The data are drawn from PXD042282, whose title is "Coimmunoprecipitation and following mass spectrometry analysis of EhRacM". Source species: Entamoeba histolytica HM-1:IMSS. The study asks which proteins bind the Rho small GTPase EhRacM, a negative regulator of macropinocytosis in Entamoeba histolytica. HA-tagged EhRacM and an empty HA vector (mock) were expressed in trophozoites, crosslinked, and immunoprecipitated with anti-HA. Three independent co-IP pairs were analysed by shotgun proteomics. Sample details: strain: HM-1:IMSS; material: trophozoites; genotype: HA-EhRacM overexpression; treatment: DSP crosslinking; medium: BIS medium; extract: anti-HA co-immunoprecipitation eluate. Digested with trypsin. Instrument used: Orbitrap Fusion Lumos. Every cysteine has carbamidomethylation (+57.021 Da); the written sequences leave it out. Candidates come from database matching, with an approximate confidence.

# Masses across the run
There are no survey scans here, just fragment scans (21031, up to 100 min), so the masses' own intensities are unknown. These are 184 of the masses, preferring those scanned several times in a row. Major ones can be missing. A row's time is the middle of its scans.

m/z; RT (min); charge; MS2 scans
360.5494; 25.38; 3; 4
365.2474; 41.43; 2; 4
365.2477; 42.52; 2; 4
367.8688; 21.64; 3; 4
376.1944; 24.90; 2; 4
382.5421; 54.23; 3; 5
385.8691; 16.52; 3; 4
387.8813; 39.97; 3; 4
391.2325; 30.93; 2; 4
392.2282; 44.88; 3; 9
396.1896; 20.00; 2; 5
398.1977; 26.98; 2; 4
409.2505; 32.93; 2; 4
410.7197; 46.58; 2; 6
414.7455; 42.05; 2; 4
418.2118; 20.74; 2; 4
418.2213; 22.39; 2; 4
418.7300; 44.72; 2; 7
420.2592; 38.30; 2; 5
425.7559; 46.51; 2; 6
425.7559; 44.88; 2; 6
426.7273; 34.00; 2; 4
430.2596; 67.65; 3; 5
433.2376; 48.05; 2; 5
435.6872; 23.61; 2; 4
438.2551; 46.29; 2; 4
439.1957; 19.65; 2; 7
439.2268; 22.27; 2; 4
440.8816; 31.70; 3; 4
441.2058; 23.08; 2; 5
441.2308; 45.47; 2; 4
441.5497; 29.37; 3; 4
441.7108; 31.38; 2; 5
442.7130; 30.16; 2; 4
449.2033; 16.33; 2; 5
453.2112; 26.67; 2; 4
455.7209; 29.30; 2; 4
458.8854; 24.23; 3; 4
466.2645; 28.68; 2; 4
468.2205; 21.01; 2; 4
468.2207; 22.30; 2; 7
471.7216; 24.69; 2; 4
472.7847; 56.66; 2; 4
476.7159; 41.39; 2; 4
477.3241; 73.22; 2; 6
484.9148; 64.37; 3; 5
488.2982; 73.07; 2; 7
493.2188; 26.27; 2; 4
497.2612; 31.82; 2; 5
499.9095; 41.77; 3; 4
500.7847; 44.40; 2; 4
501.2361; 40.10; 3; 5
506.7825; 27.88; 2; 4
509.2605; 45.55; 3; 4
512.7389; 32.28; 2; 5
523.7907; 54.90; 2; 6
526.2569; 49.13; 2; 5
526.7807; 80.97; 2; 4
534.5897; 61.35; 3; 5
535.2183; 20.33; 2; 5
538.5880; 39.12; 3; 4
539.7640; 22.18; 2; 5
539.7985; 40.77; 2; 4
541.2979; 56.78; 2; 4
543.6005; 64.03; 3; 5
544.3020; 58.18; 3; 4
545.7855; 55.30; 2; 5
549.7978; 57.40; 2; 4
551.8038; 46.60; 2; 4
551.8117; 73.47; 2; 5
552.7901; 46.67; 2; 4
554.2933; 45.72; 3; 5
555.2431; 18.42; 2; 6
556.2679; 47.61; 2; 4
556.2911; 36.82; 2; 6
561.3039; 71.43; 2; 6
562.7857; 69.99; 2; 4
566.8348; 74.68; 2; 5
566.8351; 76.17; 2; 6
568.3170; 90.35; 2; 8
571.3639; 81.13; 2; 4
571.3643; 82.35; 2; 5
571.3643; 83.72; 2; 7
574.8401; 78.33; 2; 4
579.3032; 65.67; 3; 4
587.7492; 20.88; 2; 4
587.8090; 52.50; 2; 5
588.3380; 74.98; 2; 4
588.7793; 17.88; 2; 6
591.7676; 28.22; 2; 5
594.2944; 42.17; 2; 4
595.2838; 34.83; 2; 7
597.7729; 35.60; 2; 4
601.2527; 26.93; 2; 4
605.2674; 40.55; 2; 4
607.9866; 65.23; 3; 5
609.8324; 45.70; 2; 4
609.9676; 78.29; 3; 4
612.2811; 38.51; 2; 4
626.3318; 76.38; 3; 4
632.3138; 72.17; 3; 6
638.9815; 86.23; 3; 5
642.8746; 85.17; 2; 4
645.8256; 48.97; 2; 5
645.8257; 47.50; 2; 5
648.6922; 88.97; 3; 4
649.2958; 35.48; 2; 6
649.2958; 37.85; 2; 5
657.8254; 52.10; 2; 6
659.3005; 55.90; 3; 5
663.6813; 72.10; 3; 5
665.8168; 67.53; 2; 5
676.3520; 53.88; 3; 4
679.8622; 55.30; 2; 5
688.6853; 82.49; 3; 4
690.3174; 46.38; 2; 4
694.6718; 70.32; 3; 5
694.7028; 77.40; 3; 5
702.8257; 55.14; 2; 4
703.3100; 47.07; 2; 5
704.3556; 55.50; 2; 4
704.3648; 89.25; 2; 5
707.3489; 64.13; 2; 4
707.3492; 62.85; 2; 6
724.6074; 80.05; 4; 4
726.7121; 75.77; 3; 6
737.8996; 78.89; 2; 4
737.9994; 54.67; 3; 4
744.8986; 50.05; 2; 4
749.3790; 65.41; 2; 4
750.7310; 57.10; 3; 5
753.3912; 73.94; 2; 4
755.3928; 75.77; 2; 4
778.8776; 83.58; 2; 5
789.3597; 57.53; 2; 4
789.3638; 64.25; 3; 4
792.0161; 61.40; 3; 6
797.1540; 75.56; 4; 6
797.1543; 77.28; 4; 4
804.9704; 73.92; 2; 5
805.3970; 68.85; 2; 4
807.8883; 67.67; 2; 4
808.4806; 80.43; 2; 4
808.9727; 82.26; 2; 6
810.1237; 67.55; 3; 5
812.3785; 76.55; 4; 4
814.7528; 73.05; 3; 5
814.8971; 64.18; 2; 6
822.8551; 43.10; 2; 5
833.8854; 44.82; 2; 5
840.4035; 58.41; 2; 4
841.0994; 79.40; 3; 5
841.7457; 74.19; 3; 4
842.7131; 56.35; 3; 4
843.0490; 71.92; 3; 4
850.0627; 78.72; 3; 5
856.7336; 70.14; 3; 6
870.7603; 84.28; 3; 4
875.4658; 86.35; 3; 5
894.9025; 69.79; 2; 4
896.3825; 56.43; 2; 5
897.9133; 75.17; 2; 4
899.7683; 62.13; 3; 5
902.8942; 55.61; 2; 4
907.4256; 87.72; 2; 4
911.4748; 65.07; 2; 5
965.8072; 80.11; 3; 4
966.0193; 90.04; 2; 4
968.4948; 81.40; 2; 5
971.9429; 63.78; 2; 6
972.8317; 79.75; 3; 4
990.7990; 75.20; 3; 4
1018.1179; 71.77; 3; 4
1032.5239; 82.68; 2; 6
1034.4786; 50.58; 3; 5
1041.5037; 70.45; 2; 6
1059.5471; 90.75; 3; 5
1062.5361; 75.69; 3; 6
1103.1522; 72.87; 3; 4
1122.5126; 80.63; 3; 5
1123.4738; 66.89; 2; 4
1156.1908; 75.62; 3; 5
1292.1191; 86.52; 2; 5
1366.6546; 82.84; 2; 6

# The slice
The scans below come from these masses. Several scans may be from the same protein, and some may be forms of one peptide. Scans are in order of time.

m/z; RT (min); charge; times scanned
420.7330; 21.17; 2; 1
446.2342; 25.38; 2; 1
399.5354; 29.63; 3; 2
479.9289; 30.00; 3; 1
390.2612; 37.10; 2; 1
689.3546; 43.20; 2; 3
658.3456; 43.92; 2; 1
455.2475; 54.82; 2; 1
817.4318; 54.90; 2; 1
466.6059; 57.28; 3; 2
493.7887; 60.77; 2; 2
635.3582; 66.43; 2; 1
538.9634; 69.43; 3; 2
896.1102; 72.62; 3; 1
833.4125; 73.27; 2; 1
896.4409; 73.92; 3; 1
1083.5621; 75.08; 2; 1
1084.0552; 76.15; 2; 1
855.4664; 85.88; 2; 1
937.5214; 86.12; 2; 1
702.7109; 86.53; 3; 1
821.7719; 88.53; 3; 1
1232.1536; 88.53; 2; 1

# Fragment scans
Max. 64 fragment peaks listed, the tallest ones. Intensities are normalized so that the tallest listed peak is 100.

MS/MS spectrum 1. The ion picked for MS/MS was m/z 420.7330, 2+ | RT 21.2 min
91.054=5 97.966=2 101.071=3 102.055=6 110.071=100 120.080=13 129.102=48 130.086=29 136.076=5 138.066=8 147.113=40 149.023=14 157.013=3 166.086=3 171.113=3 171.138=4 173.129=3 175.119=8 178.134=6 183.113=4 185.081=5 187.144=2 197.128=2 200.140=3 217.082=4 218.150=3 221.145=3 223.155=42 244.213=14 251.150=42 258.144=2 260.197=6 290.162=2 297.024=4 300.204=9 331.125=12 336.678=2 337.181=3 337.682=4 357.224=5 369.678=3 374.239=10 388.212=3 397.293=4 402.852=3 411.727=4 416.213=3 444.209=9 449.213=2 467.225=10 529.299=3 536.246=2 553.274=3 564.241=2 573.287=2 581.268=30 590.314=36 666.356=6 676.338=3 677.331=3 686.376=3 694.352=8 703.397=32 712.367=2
Ion assignments: 147.113 is y1 +K, 260.197 is y2 +L, 374.239 is y3 +N, 590.314 is y5 +SE, 703.397 is y6 +L, 251.150 is b2 +HL, 467.225 is b4 +SE, 581.268 is b5 +N, 694.352 is b6 +L, 129.102 is y1-H2O, 130.086 is y1-NH3, 573.287 is y5-NH3, 686.376 is y6-NH3, 449.213 is b4-H2O, 564.241 is b5-NH3, 676.338 is b6-H2O, 677.331 is b6-NH3, 223.155 is a2, 553.274 is a5, 666.356 is a6, 411.727 is prec-H2O^2, 217.082 is internal SE, 331.125 is internal SEN, 444.209 is internal LSEN, 102.055 is imm E, 110.071 is imm H
Match: HLSENLK, probability 99%

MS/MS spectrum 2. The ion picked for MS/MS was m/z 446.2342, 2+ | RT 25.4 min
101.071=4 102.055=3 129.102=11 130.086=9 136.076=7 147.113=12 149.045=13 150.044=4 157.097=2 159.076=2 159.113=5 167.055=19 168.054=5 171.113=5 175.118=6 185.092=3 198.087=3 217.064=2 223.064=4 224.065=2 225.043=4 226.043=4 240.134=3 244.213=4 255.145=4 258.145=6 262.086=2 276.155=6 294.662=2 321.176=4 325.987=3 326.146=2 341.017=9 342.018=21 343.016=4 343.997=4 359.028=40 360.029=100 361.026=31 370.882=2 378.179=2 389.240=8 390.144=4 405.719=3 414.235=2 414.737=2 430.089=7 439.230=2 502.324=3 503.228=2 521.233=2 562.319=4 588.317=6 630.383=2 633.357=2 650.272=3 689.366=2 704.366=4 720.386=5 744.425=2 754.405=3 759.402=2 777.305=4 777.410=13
Ion assignments: 147.113 is y1 +K, 276.155 is y2 +E, 389.240 is y3 +I, 502.324 is y4 +I, 630.383 is y5 +Q, 744.425 is y6 +N, 262.086 is b2 +M[Oxidation]N, 390.144 is b3 +Q, 503.228 is b4 +I, 129.102 is y1-H2O, 130.086 is y1-NH3, 258.145 is y2-H2O, 198.087 is b2-CH4SO, 326.146 is b3-CH4SO, 439.230 is b4-CH4SO, 414.235 is prec-CH4SO^2, 101.071 is imm Q, 102.055 is imm E
Match: M[Oxidation]NQIIEK, probability 90%
Probable second peptide in the scan: IGSAGAISSK/2 at m/z 445.75, with 171.113 is b2, 321.176 is y3, 562.319 is y6, 633.357 is y7, 720.386 is y8, 777.410 is y9

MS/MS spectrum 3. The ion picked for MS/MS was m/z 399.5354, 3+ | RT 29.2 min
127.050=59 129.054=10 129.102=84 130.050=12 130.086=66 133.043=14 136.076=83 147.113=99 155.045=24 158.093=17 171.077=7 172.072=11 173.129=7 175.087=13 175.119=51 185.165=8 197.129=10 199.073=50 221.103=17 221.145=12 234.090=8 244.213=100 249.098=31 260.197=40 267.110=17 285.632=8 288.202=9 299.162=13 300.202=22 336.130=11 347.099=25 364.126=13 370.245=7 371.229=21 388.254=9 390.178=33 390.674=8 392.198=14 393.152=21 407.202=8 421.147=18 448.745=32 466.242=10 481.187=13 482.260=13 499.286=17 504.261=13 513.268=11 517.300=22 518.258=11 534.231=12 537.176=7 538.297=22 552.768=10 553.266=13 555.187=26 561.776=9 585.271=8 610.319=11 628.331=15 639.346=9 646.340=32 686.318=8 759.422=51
Ion assignments: 147.113 is y1 +K, 260.197 is y2 +I, 388.254 is y3 +Q, 517.300 is y4 +E, 646.340 is y5 +E, 759.422 is y6 +L, 448.745 is y7^2 +H, 513.268 is y8^2 +E, 172.072 is b2 +GN, 129.102 is y1-H2O, 130.086 is y1-NH3, 370.245 is y3-H2O, 371.229 is y3-NH3, 499.286 is y4-H2O, 628.331 is y5-H2O, 504.261 is y8-H2O^2, 561.776 is y9-NH3^2, 155.045 is b2-NH3, 421.147 is b4-NH3, 534.231 is b5-NH3
Match: GNEHLEEQIK, probability 99%

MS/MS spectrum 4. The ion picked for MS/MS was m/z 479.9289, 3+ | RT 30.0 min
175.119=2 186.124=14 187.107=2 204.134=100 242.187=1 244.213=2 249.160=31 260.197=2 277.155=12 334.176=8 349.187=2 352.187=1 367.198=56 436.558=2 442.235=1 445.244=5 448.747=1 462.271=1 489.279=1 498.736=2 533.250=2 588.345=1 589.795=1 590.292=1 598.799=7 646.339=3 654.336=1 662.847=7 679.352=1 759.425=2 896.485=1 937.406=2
Against scan 3, the neutral mass is about 241.18 Da heavier. Recurring here: that scan's y2, y5, y6 and y7^2.
Ion assignments: 260.197 is y2 +IK, 646.339 is y5 +EEQ, 759.425 is y6 +L, 896.485 is y7 +H, 448.747 is y7^2, 598.799 is y10^2 +GNE, 662.847 is y11^2 +K, 442.235 is y11^3, 242.187 is b2 +IK, 679.352 is b6, 589.795 is b10^2, 590.292 is y10-NH3^2, 654.336 is y11-NH3^2
Match: IKGNEHLEEQIK, probability 90%

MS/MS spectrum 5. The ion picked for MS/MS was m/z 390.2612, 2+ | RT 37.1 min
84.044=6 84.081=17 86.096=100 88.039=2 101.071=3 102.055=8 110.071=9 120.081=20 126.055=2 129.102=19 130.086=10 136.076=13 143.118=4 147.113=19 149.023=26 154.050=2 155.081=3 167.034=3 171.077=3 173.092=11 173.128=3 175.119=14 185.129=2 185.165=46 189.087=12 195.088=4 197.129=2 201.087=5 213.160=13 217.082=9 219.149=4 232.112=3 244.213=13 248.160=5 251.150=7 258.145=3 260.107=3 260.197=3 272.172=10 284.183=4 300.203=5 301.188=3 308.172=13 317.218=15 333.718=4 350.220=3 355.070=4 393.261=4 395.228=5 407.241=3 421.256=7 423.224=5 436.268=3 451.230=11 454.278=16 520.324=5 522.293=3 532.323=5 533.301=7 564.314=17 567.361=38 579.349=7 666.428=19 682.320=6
Ion assignments: 147.113 is y1 +K, 260.197 is y2 +I, 317.218 is y3 +G, 454.278 is y4 +H, 567.361 is y5 +L, 284.183 is y5^2, 666.428 is y6 +V, 333.718 is y6^2, 213.160 is b2 +LV, 520.324 is b5 +LHG, 129.102 is y1-H2O, 130.086 is y1-NH3, 436.268 is y4-H2O, 185.165 is a2, 195.088 is internal HG, 251.150 is internal LH, 308.172 is internal LHG, 350.220 is internal VLH, 407.241 is internal VLHG, 421.256 is internal LHGI, 84.081 is imm K-NH3, 86.096 is imm L/I, 110.071 is imm H
Match: LVLHGIK, probability 99%

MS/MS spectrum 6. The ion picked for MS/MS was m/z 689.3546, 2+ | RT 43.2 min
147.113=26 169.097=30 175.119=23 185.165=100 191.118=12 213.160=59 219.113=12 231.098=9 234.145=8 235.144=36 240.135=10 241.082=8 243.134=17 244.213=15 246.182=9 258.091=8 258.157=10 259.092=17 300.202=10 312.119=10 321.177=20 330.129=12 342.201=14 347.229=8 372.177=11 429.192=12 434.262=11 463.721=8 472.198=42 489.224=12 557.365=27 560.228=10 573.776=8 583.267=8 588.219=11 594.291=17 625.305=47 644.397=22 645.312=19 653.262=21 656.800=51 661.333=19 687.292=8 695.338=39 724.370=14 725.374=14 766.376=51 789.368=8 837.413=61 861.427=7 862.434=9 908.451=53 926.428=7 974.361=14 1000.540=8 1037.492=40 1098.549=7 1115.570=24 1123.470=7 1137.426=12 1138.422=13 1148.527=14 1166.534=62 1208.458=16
Ion assignments: 147.113 is y1 +K, 246.182 is y2 +V, 347.229 is y3 +T, 557.365 is y5 +PL, 644.397 is y6 +S, 1000.540 is y9 +NNQ, 1115.570 is y10 +D, 1098.549 is y10-NH3, 235.144 is a2
Match: VYDNNQSPLTVK, probability 90%
Probable second peptide in the scan: VLEEAAATCISSK/2 at m/z 689.85, with 213.160 is b2, 234.145 is y2, 321.177 is y3, 342.201 is b3, 434.262 is y4, 594.291 is y5, 695.338 is y6, 766.376 is y7, 837.413 is y8, 908.451 is y9, 1037.492 is y10, 1166.534 is y11

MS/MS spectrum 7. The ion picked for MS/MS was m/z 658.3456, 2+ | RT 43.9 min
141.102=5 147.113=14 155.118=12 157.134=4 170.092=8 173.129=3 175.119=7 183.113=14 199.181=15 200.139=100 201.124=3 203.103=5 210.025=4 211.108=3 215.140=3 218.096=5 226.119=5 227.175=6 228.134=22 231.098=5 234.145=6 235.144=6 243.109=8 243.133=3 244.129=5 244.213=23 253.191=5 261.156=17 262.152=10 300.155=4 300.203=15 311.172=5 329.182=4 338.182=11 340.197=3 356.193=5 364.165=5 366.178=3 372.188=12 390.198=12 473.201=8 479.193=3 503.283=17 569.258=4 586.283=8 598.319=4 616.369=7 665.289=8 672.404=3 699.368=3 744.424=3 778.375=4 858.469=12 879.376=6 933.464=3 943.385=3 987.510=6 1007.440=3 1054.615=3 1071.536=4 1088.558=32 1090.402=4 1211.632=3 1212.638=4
Ion assignments: 147.113 is y1 +K, 261.156 is y2 +N, 390.198 is y3 +E, 503.283 is y4 +I, 616.369 is y5 +I, 744.424 is y6 +Q, 858.469 is y7 +N, 987.510 is y8 +E, 1088.558 is y9 +T, 228.134 is b2 +NI, 329.182 is b3 +T, 244.129 is y2-NH3, 372.188 is y3-H2O, 1071.536 is y9-NH3, 211.108 is b2-NH3, 311.172 is b3-H2O, 200.139 is a2, 199.181 is internal II-CO, 203.103 is internal TE-CO, 215.140 is internal IT, 227.175 is internal II, 231.098 is internal TE, 243.109 is internal NQ, 243.133 is internal IE, 356.193 is internal NQI, 473.201 is internal TENQ
Match: NITENQIIENK, probability 99%

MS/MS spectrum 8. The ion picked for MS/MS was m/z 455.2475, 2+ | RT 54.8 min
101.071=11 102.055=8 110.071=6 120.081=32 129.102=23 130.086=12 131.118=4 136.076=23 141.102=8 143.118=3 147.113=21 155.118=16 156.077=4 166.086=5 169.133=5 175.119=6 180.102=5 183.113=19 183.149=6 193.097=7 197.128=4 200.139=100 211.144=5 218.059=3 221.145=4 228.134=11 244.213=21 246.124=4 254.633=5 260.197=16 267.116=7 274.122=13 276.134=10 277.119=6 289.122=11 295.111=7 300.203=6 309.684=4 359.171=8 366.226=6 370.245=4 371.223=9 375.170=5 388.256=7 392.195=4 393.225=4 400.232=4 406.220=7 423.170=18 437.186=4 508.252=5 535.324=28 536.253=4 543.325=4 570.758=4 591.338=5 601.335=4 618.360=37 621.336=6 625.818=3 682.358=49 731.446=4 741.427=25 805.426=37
Ion assignments: 147.113 is y1 +K, 260.197 is y2 +L, 388.256 is y3 +Q, 535.324 is y4 +F, 682.358 is y5 +M[Oxidation], 228.134 is b2 +NI, 375.170 is b3 +M[Oxidation], 129.102 is y1-H2O, 130.086 is y1-NH3, 370.245 is y3-H2O, 618.360 is y5-CH4SO, 731.446 is y6-CH4SO, 200.139 is a2, 423.170 is internal M[Oxidation]FQ, 536.253 is internal IM[Oxidation]FQ, 101.071 is imm Q, 120.081 is imm F
Match: NIM[Oxidation]FQLK, probability 99%

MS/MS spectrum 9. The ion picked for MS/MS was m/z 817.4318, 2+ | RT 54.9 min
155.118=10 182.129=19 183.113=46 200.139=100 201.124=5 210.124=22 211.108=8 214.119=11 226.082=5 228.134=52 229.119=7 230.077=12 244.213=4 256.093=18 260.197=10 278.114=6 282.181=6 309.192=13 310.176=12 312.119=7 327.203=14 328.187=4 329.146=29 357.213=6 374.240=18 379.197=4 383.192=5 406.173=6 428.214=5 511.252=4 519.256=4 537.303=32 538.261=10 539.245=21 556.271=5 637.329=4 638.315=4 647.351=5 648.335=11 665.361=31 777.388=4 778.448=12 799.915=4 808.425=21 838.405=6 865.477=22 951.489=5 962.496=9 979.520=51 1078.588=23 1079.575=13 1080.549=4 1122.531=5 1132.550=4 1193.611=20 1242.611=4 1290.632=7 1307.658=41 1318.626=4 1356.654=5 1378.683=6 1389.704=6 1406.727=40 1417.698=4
Ion assignments: 260.197 is y2 +IK, 374.240 is y3 +N, 537.303 is y4 +Y, 665.361 is y5 +Q, 778.448 is y6 +I, 865.477 is y7 +S, 979.520 is y8 +N, 1078.588 is y9 +V, 1193.611 is y10 +D, 1307.658 is y11 +N, 1406.727 is y12 +V, 228.134 is b2 +QV, 327.203 is b3 +V, 556.271 is b5 +ND, 357.213 is y3-NH3, 648.335 is y5-NH3, 962.496 is y8-NH3, 1290.632 is y11-NH3, 1389.704 is y12-NH3, 210.124 is b2-H2O, 211.108 is b2-NH3, 309.192 is b3-H2O, 310.176 is b3-NH3, 538.261 is b5-H2O, 539.245 is b5-NH3, 637.329 is b6-H2O, 638.315 is b6-NH3, 838.405 is b8-H2O, 951.489 is b9-H2O, 1242.611 is b11-H2O, 1356.654 is b12-H2O, 200.139 is a2, 808.425 is prec-H2O^2, 183.113 is internal SI-H2O, 201.124 is internal SI, 214.119 is internal VN, 230.077 is internal ND, 278.114 is internal YN, 329.146 is internal VND, 406.173 is internal QYN, 428.214 is internal VVND, 519.256 is internal IQYN
Match: QVVNDVNSIQYNIK, probability 99%

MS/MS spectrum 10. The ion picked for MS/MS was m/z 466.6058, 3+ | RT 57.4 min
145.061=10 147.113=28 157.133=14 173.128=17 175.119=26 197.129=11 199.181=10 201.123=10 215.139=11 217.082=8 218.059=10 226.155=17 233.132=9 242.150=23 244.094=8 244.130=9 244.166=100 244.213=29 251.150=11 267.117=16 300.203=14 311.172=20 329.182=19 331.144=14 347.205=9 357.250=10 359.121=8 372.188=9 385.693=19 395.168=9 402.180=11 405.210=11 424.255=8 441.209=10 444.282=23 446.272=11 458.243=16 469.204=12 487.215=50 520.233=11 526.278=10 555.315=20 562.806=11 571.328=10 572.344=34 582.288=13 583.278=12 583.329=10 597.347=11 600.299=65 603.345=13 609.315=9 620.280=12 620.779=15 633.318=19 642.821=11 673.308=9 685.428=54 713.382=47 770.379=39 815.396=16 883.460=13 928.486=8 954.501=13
Ion assignments: 147.113 is y1 +K, 244.166 is y2 +P, 357.250 is y3 +L, 444.282 is y4 +S, 572.344 is y5 +Q, 685.428 is y6 +I, 244.130 is b2 +KD, 372.188 is b3 +Q, 487.215 is b4 +D, 600.299 is b5 +L, 713.382 is b6 +I, 226.155 is y2-H2O, 555.315 is y5-NH3, 469.204 is b4-H2O, 582.288 is b5-H2O, 583.278 is b5-NH3, 173.128 is internal SL-CO, 201.123 is internal SL, 242.150 is internal IQ, 244.094 is internal DQ, 311.172 is internal IQS-H2O, 329.182 is internal IQS, 359.121 is internal DQD
Match: KDQDLIIQSLPK, probability 99%

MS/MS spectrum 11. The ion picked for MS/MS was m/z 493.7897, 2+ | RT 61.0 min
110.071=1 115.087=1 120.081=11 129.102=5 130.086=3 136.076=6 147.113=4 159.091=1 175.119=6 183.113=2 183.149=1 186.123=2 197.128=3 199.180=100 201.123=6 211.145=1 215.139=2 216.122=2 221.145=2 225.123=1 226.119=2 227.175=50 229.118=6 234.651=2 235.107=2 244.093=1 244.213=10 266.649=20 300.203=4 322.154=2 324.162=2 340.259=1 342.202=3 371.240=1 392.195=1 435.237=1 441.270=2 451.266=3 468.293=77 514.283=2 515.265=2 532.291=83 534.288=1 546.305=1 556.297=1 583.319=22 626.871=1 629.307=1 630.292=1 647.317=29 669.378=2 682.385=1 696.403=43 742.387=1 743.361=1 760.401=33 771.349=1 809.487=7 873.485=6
Ion assignments: 175.119 is y1 +R, 322.154 is y2 +M[Oxidation], 435.237 is y3 +I, 532.291 is y4 +P, 266.649 is y4^2, 647.317 is y5 +D, 324.162 is y5^2, 760.401 is y6 +I, 873.485 is y7 +L, 227.175 is b2 +LL, 340.259 is b3 +I, 371.240 is y3-CH4SO, 468.293 is y4-CH4SO, 514.283 is y4-H2O, 515.265 is y4-NH3, 234.651 is y4-CH4SO^2, 583.319 is y5-CH4SO, 629.307 is y5-H2O, 630.292 is y5-NH3, 696.403 is y6-CH4SO, 742.387 is y6-H2O, 809.487 is y7-CH4SO, 199.180 is a2, 183.149 is internal PI-CO, 201.123 is internal ID-CO, 211.145 is internal PI, 229.118 is internal ID, 342.202 is internal LID
Match: LLIDPIM[Oxidation]R, probability 99%

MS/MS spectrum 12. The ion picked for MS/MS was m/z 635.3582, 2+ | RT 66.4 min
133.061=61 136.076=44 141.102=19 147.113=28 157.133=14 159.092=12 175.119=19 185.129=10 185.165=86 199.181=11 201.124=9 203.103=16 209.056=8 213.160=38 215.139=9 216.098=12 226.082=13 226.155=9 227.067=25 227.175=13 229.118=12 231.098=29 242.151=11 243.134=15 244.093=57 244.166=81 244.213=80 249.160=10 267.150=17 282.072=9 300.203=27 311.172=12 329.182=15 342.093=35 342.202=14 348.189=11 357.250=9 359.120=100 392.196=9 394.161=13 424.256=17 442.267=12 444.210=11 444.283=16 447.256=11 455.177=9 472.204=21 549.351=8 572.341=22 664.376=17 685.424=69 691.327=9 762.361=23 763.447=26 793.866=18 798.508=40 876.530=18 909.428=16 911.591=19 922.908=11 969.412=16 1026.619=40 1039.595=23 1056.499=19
Compared with scan 10, the neutral mass is about 128.09 Da lighter. Recurring here: that scan's y1, y2, y3, y4, y5 and y6. Moved by the same mass: scan 10's b3 to 244.093 (b2 here), b4 to 359.120 (b3 here), b5 to 472.204 (b4 here).
Ion assignments: 147.113 is y1 +K, 244.166 is y2 +P, 357.250 is y3 +L, 444.283 is y4 +S, 572.341 is y5 +Q, 685.424 is y6 +I, 798.508 is y7 +I, 911.591 is y8 +L, 1026.619 is y9 +D, 244.093 is b2 +DQ, 359.120 is b3 +D, 472.204 is b4 +L, 226.155 is y2-H2O, 226.082 is b2-H2O, 227.067 is b2-NH3, 342.093 is b3-NH3, 455.177 is b4-NH3, 216.098 is a2, 444.210 is a4, 311.172 is internal IQS-H2O, 329.182 is internal IQS, 342.202 is internal DLI, 442.267 is internal IIQS
Match: DQDLIIQSLPK, probability 99%

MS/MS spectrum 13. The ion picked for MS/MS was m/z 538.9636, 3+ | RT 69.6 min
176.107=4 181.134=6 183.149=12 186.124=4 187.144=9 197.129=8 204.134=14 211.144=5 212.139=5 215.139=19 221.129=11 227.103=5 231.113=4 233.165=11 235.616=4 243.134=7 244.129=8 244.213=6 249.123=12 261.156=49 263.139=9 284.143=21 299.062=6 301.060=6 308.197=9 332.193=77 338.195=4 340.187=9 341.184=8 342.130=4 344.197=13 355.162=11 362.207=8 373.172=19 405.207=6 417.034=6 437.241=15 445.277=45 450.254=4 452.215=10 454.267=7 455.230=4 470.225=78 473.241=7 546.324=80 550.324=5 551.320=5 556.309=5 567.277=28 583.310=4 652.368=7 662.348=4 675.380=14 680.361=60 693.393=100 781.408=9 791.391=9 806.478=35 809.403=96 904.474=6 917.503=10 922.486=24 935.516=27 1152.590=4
Ion assignments: 204.134 is y2 +GK, 261.156 is y3 +G, 332.193 is y4 +A, 445.277 is y5 +I, 546.324 is y6 +T, 693.393 is y7 +F, 806.478 is y8 +I, 935.516 is y9 +E, 244.129 is b2 +KD, 373.172 is b3 +E, 470.225 is b4 +P, 235.616 is b4^2, 567.277 is b5 +P, 284.143 is b5^2, 680.361 is b6 +I, 809.403 is b7 +E, 405.207 is b7^2, 922.486 is b8 +I, 186.124 is y2-H2O, 675.380 is y7-H2O, 338.195 is y7-H2O^2, 917.503 is y9-H2O, 227.103 is b2-NH3, 355.162 is b3-H2O, 452.215 is b4-H2O, 662.348 is b6-H2O, 791.391 is b7-H2O, 904.474 is b8-H2O, 1152.590 is b10-H2O, 652.368 is a6, 781.408 is a7, 183.149 is internal PI-CO, 187.144 is internal TI-CO, 197.129 is internal TI-H2O, 211.144 is internal PI, 215.139 is internal TI, 221.129 is internal FT-CO, 231.113 is internal FT-H2O, 243.134 is internal IE, 249.123 is internal FT, 308.197 is internal PPI, 340.187 is internal PIE, 342.130 is internal DEP, 344.197 is internal IFT-H2O, 362.207 is internal IFT, 437.241 is internal EPPI, 550.324 is internal PPIEI
Match: KDEPPIEIFTIAGGK, probability 99%

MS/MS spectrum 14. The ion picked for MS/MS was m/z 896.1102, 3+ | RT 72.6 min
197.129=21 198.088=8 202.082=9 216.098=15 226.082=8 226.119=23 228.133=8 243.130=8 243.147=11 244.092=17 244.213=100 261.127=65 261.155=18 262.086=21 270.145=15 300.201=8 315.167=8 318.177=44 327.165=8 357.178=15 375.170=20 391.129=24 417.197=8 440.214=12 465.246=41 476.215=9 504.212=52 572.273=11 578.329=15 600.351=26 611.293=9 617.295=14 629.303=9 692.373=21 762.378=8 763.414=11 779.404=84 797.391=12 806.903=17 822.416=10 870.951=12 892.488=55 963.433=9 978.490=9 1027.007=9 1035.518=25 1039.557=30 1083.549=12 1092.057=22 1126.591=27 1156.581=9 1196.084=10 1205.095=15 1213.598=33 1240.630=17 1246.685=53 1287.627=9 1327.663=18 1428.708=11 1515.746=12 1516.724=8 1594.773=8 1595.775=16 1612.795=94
Ion assignments: 261.155 is y2 +NK, 318.177 is y3 +G, 465.246 is y4 +F, 578.329 is y5 +L, 692.373 is y6 +N, 779.404 is y7 +S, 892.488 is y8 +I, 1039.557 is y9 +F, 1126.591 is y10 +S, 1240.630 is y11 +N, 1327.663 is y12 +S, 1428.708 is y13 +T, 1515.746 is y14 +S, 1612.795 is y15 +P, 806.903 is y15^2, 870.951 is y16^2 +K, 978.490 is y18^2 +TN, 1035.518 is y19^2 +N, 1092.057 is y20^2 +L, 1156.581 is y21^2 +E, 261.127 is b2 +IM[Oxidation], 375.170 is b3 +N, 504.212 is b4 +E, 617.295 is b5 +L, 1213.598 is b22^2, 243.147 is y2-H2O, 762.378 is y7-NH3, 1594.773 is y15-H2O, 1595.775 is y15-NH3, 1027.007 is y19-NH3^2, 1083.549 is y20-NH3^2, 197.129 is b2-CH4SO, 440.214 is b4-CH4SO, 476.215 is a4, 198.088 is internal NT-H2O, 202.082 is internal SN, 216.098 is internal NT, 226.082 is internal NE-H2O, 228.133 is internal LN, 244.092 is internal NE, 262.086 is internal M[Oxidation]N, 315.167 is internal ISN, 357.178 is internal NEL, 391.129 is internal M[Oxidation]NE
Match: IM[Oxidation]NELNTNKPSTSNSFISNLFGNK, probability 99%

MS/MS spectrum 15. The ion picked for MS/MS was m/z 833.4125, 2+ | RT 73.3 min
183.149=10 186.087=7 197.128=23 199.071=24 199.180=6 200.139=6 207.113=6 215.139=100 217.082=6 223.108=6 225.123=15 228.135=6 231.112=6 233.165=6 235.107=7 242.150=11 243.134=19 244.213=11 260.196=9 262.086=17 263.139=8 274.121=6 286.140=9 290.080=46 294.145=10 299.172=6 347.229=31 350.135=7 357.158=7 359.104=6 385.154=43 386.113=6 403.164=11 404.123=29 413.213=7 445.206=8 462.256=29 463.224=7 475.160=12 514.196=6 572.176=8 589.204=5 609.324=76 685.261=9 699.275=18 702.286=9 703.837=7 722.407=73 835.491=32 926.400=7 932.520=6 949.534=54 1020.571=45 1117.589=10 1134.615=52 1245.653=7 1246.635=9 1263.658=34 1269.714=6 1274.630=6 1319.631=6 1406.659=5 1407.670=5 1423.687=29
Ion assignments: 260.196 is y2 +IK, 347.229 is y3 +S, 462.256 is y4 +D, 609.324 is y5 +F, 722.407 is y6 +I, 835.491 is y7 +I, 949.534 is y8 +N, 1020.571 is y9 +A, 1134.615 is y10 +N, 1263.658 is y11 +E, 1423.687 is y12 +C, 243.134 is b2 +EI, 403.164 is b3 +C, 1117.589 is y10-NH3, 1245.653 is y11-H2O, 1246.635 is y11-NH3, 1406.659 is y12-NH3, 703.837 is y12-NH3^2, 225.123 is b2-H2O, 385.154 is b3-H2O, 514.196 is b4-H2O, 699.275 is b6-H2O, 926.400 is b8-H2O, 215.139 is a2, 186.087 is internal NA, 200.139 is internal NI-CO, 228.135 is internal NI, 262.086 is internal CE-CO, 274.121 is internal IC, 290.080 is internal CE, 299.172 is internal ANI, 350.135 is internal FDS, 386.113 is internal CEN-H2O, 404.123 is internal CEN, 413.213 is internal NANI, 475.160 is internal CENA, 1407.670 is y12-NH3+i
Match: EICENANIIFDSIK, probability 99%

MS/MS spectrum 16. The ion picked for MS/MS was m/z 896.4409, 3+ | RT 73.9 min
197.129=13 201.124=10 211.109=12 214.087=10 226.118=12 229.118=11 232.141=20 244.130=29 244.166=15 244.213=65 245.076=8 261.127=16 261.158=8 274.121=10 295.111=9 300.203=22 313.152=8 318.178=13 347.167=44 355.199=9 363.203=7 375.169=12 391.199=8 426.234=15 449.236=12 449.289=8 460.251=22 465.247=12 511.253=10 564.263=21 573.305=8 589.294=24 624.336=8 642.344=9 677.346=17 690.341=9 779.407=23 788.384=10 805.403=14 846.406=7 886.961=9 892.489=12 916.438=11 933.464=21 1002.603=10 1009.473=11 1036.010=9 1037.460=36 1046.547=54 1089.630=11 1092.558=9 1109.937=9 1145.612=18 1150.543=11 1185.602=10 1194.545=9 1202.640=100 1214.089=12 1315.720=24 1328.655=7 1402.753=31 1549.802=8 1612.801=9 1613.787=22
Compared with scan 14, the neutral mass is about 0.99 Da heavier. Shared peaks include that scan's b2, b3, y2, y3, y4, y7 and y8. Moved by the same mass, divided by the ion's charge: scan 14's b22^2 to 1214.089, y12 to 1328.655, y15 to 1613.787, y19^2 to 1036.010, y20^2 to 1092.558.
Ion assignments: 261.158 is y2 +NK, 318.178 is y3 +G, 465.247 is y4 +F, 779.407 is y7 +SNL, 892.489 is y8 +I, 1328.655 is y12, 1613.787 is y15 +PST, 1036.010 is y19^2, 1092.558 is y20^2 +L, 261.127 is b2 +IM[Oxidation], 375.169 is b3 +N, 1214.089 is b22^2, 244.130 is y2-NH3, 197.129 is b2-CH4SO
Match: IM[Oxidation]NELNTNKPSTSN[Deamidated]SFISNLFGNK, probability 80%

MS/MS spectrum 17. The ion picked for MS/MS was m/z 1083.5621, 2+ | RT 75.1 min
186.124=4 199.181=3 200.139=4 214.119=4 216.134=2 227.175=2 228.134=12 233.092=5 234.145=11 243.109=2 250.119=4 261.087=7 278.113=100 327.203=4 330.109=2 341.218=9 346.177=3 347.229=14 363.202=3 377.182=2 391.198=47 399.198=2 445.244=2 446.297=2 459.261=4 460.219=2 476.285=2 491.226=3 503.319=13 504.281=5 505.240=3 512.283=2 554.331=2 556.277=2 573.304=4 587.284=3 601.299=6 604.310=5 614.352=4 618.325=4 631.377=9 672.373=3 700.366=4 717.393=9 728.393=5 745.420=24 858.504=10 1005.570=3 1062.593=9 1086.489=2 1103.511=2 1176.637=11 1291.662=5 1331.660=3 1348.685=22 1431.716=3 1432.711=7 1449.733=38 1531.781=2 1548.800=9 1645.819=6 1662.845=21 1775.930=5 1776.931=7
Ion assignments: 234.145 is y2 +SK, 347.229 is y3 +L, 446.297 is y4 +V, 503.319 is y5 +G, 631.377 is y6 +Q, 745.420 is y7 +N, 858.504 is y8 +I, 1005.570 is y9 +F, 1062.593 is y10 +G, 1176.637 is y11 +N, 1291.662 is y12 +D, 1348.685 is y13 +G, 1449.733 is y14 +T, 1548.800 is y15 +V, 1662.845 is y16 +N, 1775.930 is y17 +I, 278.113 is b2 +YN, 391.198 is b3 +I, 504.281 is b4 +I, 618.325 is b5 +N, 717.393 is b6 +V, 216.134 is y2-H2O, 614.352 is y6-NH3, 728.393 is y7-NH3, 1331.660 is y13-NH3, 1431.716 is y14-H2O, 1432.711 is y14-NH3, 1531.781 is y15-NH3, 261.087 is b2-NH3, 601.299 is b5-NH3, 700.366 is b6-NH3, 250.119 is a2, 363.202 is a3, 476.285 is a4, 186.124 is internal NV-CO, 199.181 is internal II-CO, 200.139 is internal NI-CO, 214.119 is internal NV, 227.175 is internal II, 228.134 is internal NI, 243.109 is internal NQ, 327.203 is internal INV, 341.218 is internal NII, 399.198 is internal NQGV, 1776.931 is y17+i
Match: YNIINVTGDNGFINQGVLSK, probability 99%

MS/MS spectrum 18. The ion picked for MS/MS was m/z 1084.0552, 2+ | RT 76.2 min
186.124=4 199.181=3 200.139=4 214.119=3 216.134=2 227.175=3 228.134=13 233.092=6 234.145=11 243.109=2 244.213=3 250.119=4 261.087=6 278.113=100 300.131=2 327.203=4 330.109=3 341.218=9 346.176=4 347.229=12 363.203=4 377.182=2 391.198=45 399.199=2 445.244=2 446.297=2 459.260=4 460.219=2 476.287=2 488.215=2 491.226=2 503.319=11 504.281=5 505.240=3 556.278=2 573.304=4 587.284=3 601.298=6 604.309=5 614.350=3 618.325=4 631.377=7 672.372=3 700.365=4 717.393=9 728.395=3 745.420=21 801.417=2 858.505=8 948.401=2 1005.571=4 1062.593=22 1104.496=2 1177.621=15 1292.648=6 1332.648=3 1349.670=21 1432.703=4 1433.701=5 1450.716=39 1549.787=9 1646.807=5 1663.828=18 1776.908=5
Relative to scan 17, the neutral mass is about 0.99 Da heavier. Shared peaks include scan 17's y3, y4, y5, y6, y7, y8, y9 and y10. Moved by the same mass: that scan's y11 to 1177.621, y12 to 1292.648, y13 to 1349.670, y14 to 1450.716, y15 to 1549.787.
Ion assignments: 234.145 is y2 +SK, 347.229 is y3 +L, 446.297 is y4 +V, 503.319 is y5 +G, 631.377 is y6 +Q, 745.420 is y7 +N, 858.505 is y8 +I, 1005.571 is y9 +F, 1062.593 is y10 +G, 1177.621 is y11 +N[Deamidated], 1292.648 is y12 +D, 1349.670 is y13 +G, 1450.716 is y14 +T, 1549.787 is y15 +V, 1663.828 is y16 +N, 1776.908 is y17 +I, 278.113 is b2 +YN, 391.198 is b3 +I, 504.281 is b4 +I, 618.325 is b5 +N, 717.393 is b6 +V, 216.134 is y2-H2O, 614.350 is y6-NH3, 728.395 is y7-NH3, 1332.648 is y13-NH3, 1432.703 is y14-H2O, 1433.701 is y14-NH3, 261.087 is b2-NH3, 601.298 is b5-NH3, 700.365 is b6-NH3, 801.417 is b7-NH3, 250.119 is a2, 363.203 is a3, 476.287 is a4, 186.124 is internal NV-CO, 199.181 is internal II-CO, 200.139 is internal NI-CO, 214.119 is internal NV, 227.175 is internal II, 228.134 is internal NI, 243.109 is internal NQ, 300.131 is internal NQG, 327.203 is internal INV, 341.218 is internal NII, 399.199 is internal NQGV
Match: YNIINVTGDN[Deamidated]GFINQGVLSK, probability 99%

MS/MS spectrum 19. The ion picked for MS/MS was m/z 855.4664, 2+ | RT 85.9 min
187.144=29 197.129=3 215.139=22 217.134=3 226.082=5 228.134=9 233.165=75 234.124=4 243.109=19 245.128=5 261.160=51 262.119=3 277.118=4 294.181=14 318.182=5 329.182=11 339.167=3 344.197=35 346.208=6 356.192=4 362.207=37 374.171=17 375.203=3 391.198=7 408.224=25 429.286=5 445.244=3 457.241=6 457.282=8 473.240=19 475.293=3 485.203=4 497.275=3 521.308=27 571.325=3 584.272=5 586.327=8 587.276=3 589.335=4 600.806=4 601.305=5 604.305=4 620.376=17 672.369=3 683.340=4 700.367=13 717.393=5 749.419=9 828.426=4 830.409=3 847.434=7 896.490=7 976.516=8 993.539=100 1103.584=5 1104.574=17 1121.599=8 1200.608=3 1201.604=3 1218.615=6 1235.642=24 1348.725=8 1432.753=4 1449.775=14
Ion assignments: 294.181 is y2 +FK, 408.224 is y3 +N, 521.308 is y4 +L, 620.376 is y5 +V, 749.419 is y6 +E, 896.490 is y7 +F, 993.539 is y8 +P, 497.275 is y8^2, 1121.599 is y9 +Q, 1235.642 is y10 +N, 1348.725 is y11 +L, 1449.775 is y12 +T, 261.160 is b2 +FI, 362.207 is b3 +T, 475.293 is b4 +L, 589.335 is b5 +N, 717.393 is b6 +Q, 391.198 is y3-NH3, 976.516 is y8-NH3, 1103.584 is y9-H2O, 1104.574 is y9-NH3, 1218.615 is y10-NH3, 1432.753 is y12-NH3, 344.197 is b3-H2O, 457.282 is b4-H2O, 571.325 is b5-H2O, 700.367 is b6-NH3, 233.165 is a2, 187.144 is internal IT-CO, 197.129 is internal IT-H2O, 215.139 is internal IT, 217.134 is internal PF-CO, 228.134 is internal LN, 234.124 is internal NF-CO, 243.109 is internal NQ, 245.128 is internal PF, 262.119 is internal NF, 277.118 is internal FE, 329.182 is internal TLN, 356.192 is internal LNQ, 374.171 is internal PFE, 375.203 is internal LNF, 457.241 is internal TLNQ, 473.240 is internal PFEV, 586.327 is internal PFEVL
Match: FITLNQPFEVLNFK, probability 99%

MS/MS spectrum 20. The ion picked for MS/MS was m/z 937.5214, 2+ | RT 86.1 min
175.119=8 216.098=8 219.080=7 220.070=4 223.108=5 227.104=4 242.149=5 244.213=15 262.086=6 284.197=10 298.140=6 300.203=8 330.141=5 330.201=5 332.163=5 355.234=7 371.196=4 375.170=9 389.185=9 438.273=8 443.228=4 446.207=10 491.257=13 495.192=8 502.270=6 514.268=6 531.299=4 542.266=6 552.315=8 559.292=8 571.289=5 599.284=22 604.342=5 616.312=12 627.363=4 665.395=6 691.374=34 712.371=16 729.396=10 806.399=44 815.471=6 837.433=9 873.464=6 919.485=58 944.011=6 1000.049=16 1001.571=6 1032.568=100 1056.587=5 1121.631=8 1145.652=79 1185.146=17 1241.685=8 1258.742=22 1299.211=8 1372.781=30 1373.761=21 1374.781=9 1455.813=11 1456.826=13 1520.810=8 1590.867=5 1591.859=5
Ion assignments: 175.119 is y1 +R, 491.257 is y4 +TTN, 604.342 is y5 +L, 691.374 is y6 +S, 806.399 is y7 +D, 919.485 is y8 +L, 1032.568 is y9 +L, 1145.652 is y10 +I, 1258.742 is y11 +L, 1372.781 is y12 +N, 284.197 is b3 +LGI, 355.234 is b4 +A, 502.270 is b5 +M[Oxidation], 616.312 is b6 +N, 729.396 is b7 +L, 1455.813 is y13-CH4SO, 438.273 is b5-CH4SO, 552.315 is b6-CH4SO, 599.284 is b6-NH3, 665.395 is b7-CH4SO, 712.371 is b7-NH3, 216.098 is internal TN, 219.080 is internal AM[Oxidation], 242.149 is internal GIA, 262.086 is internal M[Oxidation]N, 332.163 is internal IAM[Oxidation], 375.170 is internal M[Oxidation]NL, 389.185 is internal GIAM[Oxidation], 446.207 is internal IAM[Oxidation]N, 1456.826 is y13-CH4SO+i
Match: LGIAM[Oxidation]NLILLDSLTTNR, probability 99%

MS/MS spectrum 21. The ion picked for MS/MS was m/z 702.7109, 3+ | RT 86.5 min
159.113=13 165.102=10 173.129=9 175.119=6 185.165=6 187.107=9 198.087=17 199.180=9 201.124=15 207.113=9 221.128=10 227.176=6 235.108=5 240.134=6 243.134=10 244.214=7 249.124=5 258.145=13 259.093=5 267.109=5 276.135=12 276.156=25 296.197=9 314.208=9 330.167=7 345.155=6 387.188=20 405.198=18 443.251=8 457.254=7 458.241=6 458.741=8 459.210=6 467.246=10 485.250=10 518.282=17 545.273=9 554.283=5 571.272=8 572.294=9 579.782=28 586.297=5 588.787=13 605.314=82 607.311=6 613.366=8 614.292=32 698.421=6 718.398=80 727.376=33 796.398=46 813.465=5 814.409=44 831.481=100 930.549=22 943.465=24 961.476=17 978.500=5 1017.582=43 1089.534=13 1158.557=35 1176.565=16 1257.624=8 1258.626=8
Ion assignments: 276.156 is y2 +EK, 405.198 is y3 +E, 518.282 is y4 +L, 605.314 is y5 +S, 718.398 is y6 +L, 831.481 is y7 +L, 930.549 is y8 +V, 1017.582 is y9 +S, 249.124 is b2 +FT, 485.250 is b4 +VH, 614.292 is b5 +E, 727.376 is b6 +L, 814.409 is b7 +S, 961.476 is b8 +F, 1089.534 is b9 +Q, 545.273 is b9^2, 1176.565 is b10 +S, 588.787 is b10^2, 258.145 is y2-H2O, 387.188 is y3-H2O, 813.465 is y7-H2O, 796.398 is b7-H2O, 943.465 is b8-H2O, 1158.557 is b10-H2O, 579.782 is b10-H2O^2, 1257.624 is b11-H2O, 221.128 is a2, 457.254 is a4, 586.297 is a5, 159.113 is internal SV-CO, 173.129 is internal TV-CO, 187.107 is internal SV, 199.180 is internal LL-CO, 201.124 is internal TV, 207.113 is internal SF-CO, 227.176 is internal LL, 235.108 is internal SF, 243.134 is internal EL, 259.093 is internal EE, 267.109 is internal HE, 276.135 is internal FQ, 296.197 is internal LLS-H2O, 314.208 is internal LLS, 330.167 is internal ELS, 443.251 is internal LSLE, 459.210 is internal SLEE, 1258.626 is b11-H2O+i
Match: FTVHELSFQSVLLSLEEK, probability 99%

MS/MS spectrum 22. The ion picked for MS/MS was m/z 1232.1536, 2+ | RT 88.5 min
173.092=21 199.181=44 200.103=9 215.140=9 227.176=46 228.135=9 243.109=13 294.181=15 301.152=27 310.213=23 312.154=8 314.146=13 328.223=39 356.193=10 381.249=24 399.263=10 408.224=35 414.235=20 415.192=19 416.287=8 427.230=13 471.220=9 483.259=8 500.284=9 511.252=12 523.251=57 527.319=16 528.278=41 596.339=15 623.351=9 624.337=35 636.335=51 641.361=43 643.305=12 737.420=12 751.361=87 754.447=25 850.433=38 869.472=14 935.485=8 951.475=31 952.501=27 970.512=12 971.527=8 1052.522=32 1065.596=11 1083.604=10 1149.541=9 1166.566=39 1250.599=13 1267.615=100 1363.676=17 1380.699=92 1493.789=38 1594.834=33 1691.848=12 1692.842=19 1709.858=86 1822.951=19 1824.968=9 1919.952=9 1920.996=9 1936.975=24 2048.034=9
Ion assignments: 294.181 is y2 +FK, 408.224 is y3 +N, 523.251 is y4 +D, 636.335 is y5 +I, 751.361 is y6 +D, 850.433 is y7 +V, 951.475 is y8 +T, 1052.522 is y9 +T, 1166.566 is y10 +N, 1267.615 is y11 +T, 1380.699 is y12 +L, 1493.789 is y13 +L, 1594.834 is y14 +T, 1709.858 is y15 +D, 1822.951 is y16 +I, 1936.975 is y17 +N, 227.176 is b2 +II, 328.223 is b3 +T, 399.263 is b4 +A, 527.319 is b5 +Q, 641.361 is b6 +N, 754.447 is b7 +I, 869.472 is b8 +D, 970.512 is b9 +T, 1083.604 is b10 +L, 1149.541 is y10-NH3, 1250.599 is y11-NH3, 1363.676 is y12-NH3, 1691.848 is y15-H2O, 1692.842 is y15-NH3, 1919.952 is y17-NH3, 2048.034 is y18-NH3, 310.213 is b3-H2O, 381.249 is b4-H2O, 623.351 is b6-H2O, 624.337 is b6-NH3, 737.420 is b7-NH3, 952.501 is b9-H2O, 1065.596 is b10-H2O, 199.181 is a2, 173.092 is internal TA, 200.103 is internal AQ, 215.140 is internal IT, 228.135 is internal NI, 243.109 is internal QN, 301.152 is internal TAQ, 314.146 is internal AQN, 356.193 is internal QNI, 414.235 is internal ITAQ, 415.192 is internal TAQN, 427.230 is internal AQNI, 471.220 is internal QNID
Match: IITAQNIDTLLTNTTVDIDNFK, probability 99%

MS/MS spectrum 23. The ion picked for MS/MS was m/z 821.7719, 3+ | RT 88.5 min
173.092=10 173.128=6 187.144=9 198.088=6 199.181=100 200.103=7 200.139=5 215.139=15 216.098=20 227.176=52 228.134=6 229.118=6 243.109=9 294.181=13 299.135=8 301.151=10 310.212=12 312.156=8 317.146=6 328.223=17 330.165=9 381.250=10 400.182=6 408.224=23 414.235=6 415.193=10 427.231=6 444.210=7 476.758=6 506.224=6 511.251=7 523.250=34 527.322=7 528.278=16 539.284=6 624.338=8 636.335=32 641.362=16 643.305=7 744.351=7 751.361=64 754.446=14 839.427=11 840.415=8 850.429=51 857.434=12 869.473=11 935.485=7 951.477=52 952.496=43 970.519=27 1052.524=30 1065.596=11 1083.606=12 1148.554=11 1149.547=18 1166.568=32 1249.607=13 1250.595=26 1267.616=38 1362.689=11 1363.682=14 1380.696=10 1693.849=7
Same neutral mass as scan 22, at another charge and at about the same time. The peaks in common include scan 22's y5, y6, y7, y8, y9, y10, y11 and y12.
Ion assignments: 294.181 is y2 +FK, 408.224 is y3 +N, 523.250 is y4 +D, 636.335 is y5 +I, 751.361 is y6 +D, 850.429 is y7 +V, 951.477 is y8 +T, 1052.524 is y9 +T, 1166.568 is y10 +N, 1267.616 is y11 +T, 1380.696 is y12 +L, 227.176 is b2 +II, 328.223 is b3 +T, 527.322 is b5 +AQ, 641.362 is b6 +N, 754.446 is b7 +I, 869.473 is b8 +D, 970.519 is b9 +T, 1083.606 is b10 +L, 506.224 is y4-NH3, 1148.554 is y10-H2O, 1149.547 is y10-NH3, 1249.607 is y11-H2O, 1250.595 is y11-NH3, 1362.689 is y12-H2O, 1363.682 is y12-NH3, 310.212 is b3-H2O, 381.250 is b4-H2O, 624.338 is b6-NH3, 1065.596 is b10-H2O, 199.181 is a2, 173.092 is internal TA, 187.144 is internal IT-CO, 198.088 is internal TN-H2O, 200.103 is internal AQ, 200.139 is internal NI-CO, 215.139 is internal IT, 216.098 is internal TN, 228.134 is internal NI, 229.118 is internal ID, 243.109 is internal QN, 299.135 is internal TNT-H2O, 301.151 is internal TAQ, 312.156 is internal IDT-H2O, 317.146 is internal TNT, 330.165 is internal IDT, 414.235 is internal ITAQ, 415.193 is internal TAQN, 427.231 is internal AQNI, 444.210 is internal NIDT
Match: IITAQNIDTLLTNTTVDIDNFK, probability 99%

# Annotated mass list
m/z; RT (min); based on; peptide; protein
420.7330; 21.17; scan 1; HLSENLK; UDP-glucose:glycoprotein glucosyltransferase, putative (C4M0W6)
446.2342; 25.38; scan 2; M[Oxidation]NQIIEK; UDP-glucose:glycoprotein glucosyltransferase, putative (C4M0W6)
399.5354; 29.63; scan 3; GNEHLEEQIK; UDP-glucose:glycoprotein glucosyltransferase, putative (C4M0W6)
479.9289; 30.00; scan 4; IKGNEHLEEQIK; UDP-glucose:glycoprotein glucosyltransferase, putative (C4M0W6)
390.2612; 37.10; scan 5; LVLHGIK; UDP-glucose:glycoprotein glucosyltransferase, putative (C4M0W6)
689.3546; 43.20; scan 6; VYDNNQSPLTVK; UDP-glucose:glycoprotein glucosyltransferase, putative (C4M0W6)
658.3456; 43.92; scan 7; NITENQIIENK; UDP-glucose:glycoprotein glucosyltransferase, putative (C4M0W6)
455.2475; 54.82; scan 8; NIM[Oxidation]FQLK; UDP-glucose:glycoprotein glucosyltransferase, putative (C4M0W6)
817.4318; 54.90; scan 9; QVVNDVNSIQYNIK; UDP-glucose:glycoprotein glucosyltransferase, putative (C4M0W6)
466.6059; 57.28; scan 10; KDQDLIIQSLPK; UDP-glucose:glycoprotein glucosyltransferase, putative (C4M0W6)
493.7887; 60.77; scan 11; LLIDPIM[Oxidation]R; UDP-glucose:glycoprotein glucosyltransferase, putative (C4M0W6)
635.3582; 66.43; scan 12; DQDLIIQSLPK; UDP-glucose:glycoprotein glucosyltransferase, putative (C4M0W6)
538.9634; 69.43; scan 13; KDEPPIEIFTIAGGK; UDP-glucose:glycoprotein glucosyltransferase, putative (C4M0W6)
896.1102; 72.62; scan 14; IM[Oxidation]NELNTNKPSTSNSFISNLFGNK; UDP-glucose:glycoprotein glucosyltransferase, putative (C4M0W6)
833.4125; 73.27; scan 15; EICENANIIFDSIK; UDP-glucose:glycoprotein glucosyltransferase, putative (C4M0W6)
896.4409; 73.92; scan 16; IM[Oxidation]NELNTNKPSTSN[Deamidated]SFISNLFGNK (uncertain); UDP-glucose:glycoprotein glucosyltransferase, putative (C4M0W6), if the peptide is right
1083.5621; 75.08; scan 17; YNIINVTGDNGFINQGVLSK; UDP-glucose:glycoprotein glucosyltransferase, putative (C4M0W6)
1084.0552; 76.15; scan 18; YNIINVTGDN[Deamidated]GFINQGVLSK; UDP-glucose:glycoprotein glucosyltransferase, putative (C4M0W6)
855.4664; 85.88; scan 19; FITLNQPFEVLNFK; UDP-glucose:glycoprotein glucosyltransferase, putative (C4M0W6)
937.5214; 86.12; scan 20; LGIAM[Oxidation]NLILLDSLTTNR; UDP-glucose:glycoprotein glucosyltransferase, putative (C4M0W6)
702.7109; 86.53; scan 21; FTVHELSFQSVLLSLEEK; UDP-glucose:glycoprotein glucosyltransferase, putative (C4M0W6)
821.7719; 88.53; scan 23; IITAQNIDTLLTNTTVDIDNFK; UDP-glucose:glycoprotein glucosyltransferase, putative (C4M0W6)
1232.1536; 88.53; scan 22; IITAQNIDTLLTNTTVDIDNFK; UDP-glucose:glycoprotein glucosyltransferase, putative (C4M0W6)

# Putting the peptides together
- Scans 1, 2, 3, 4, 5, 6, 7, 8, 9, 10, 11, 12, 13, 14, 15, 17, 18, 19, 20, 21, 22 and 23: 20 peptides of UDP-glucose:glycoprotein glucosyltransferase, putative (EHI_015280, C4M0W6). These scans cover residues 614-620, 638-648, 668-707, 715-765, 822-862, 894-913, 938-969 and 972-1010 of its 1281 residues. Scan 16 may belong here too.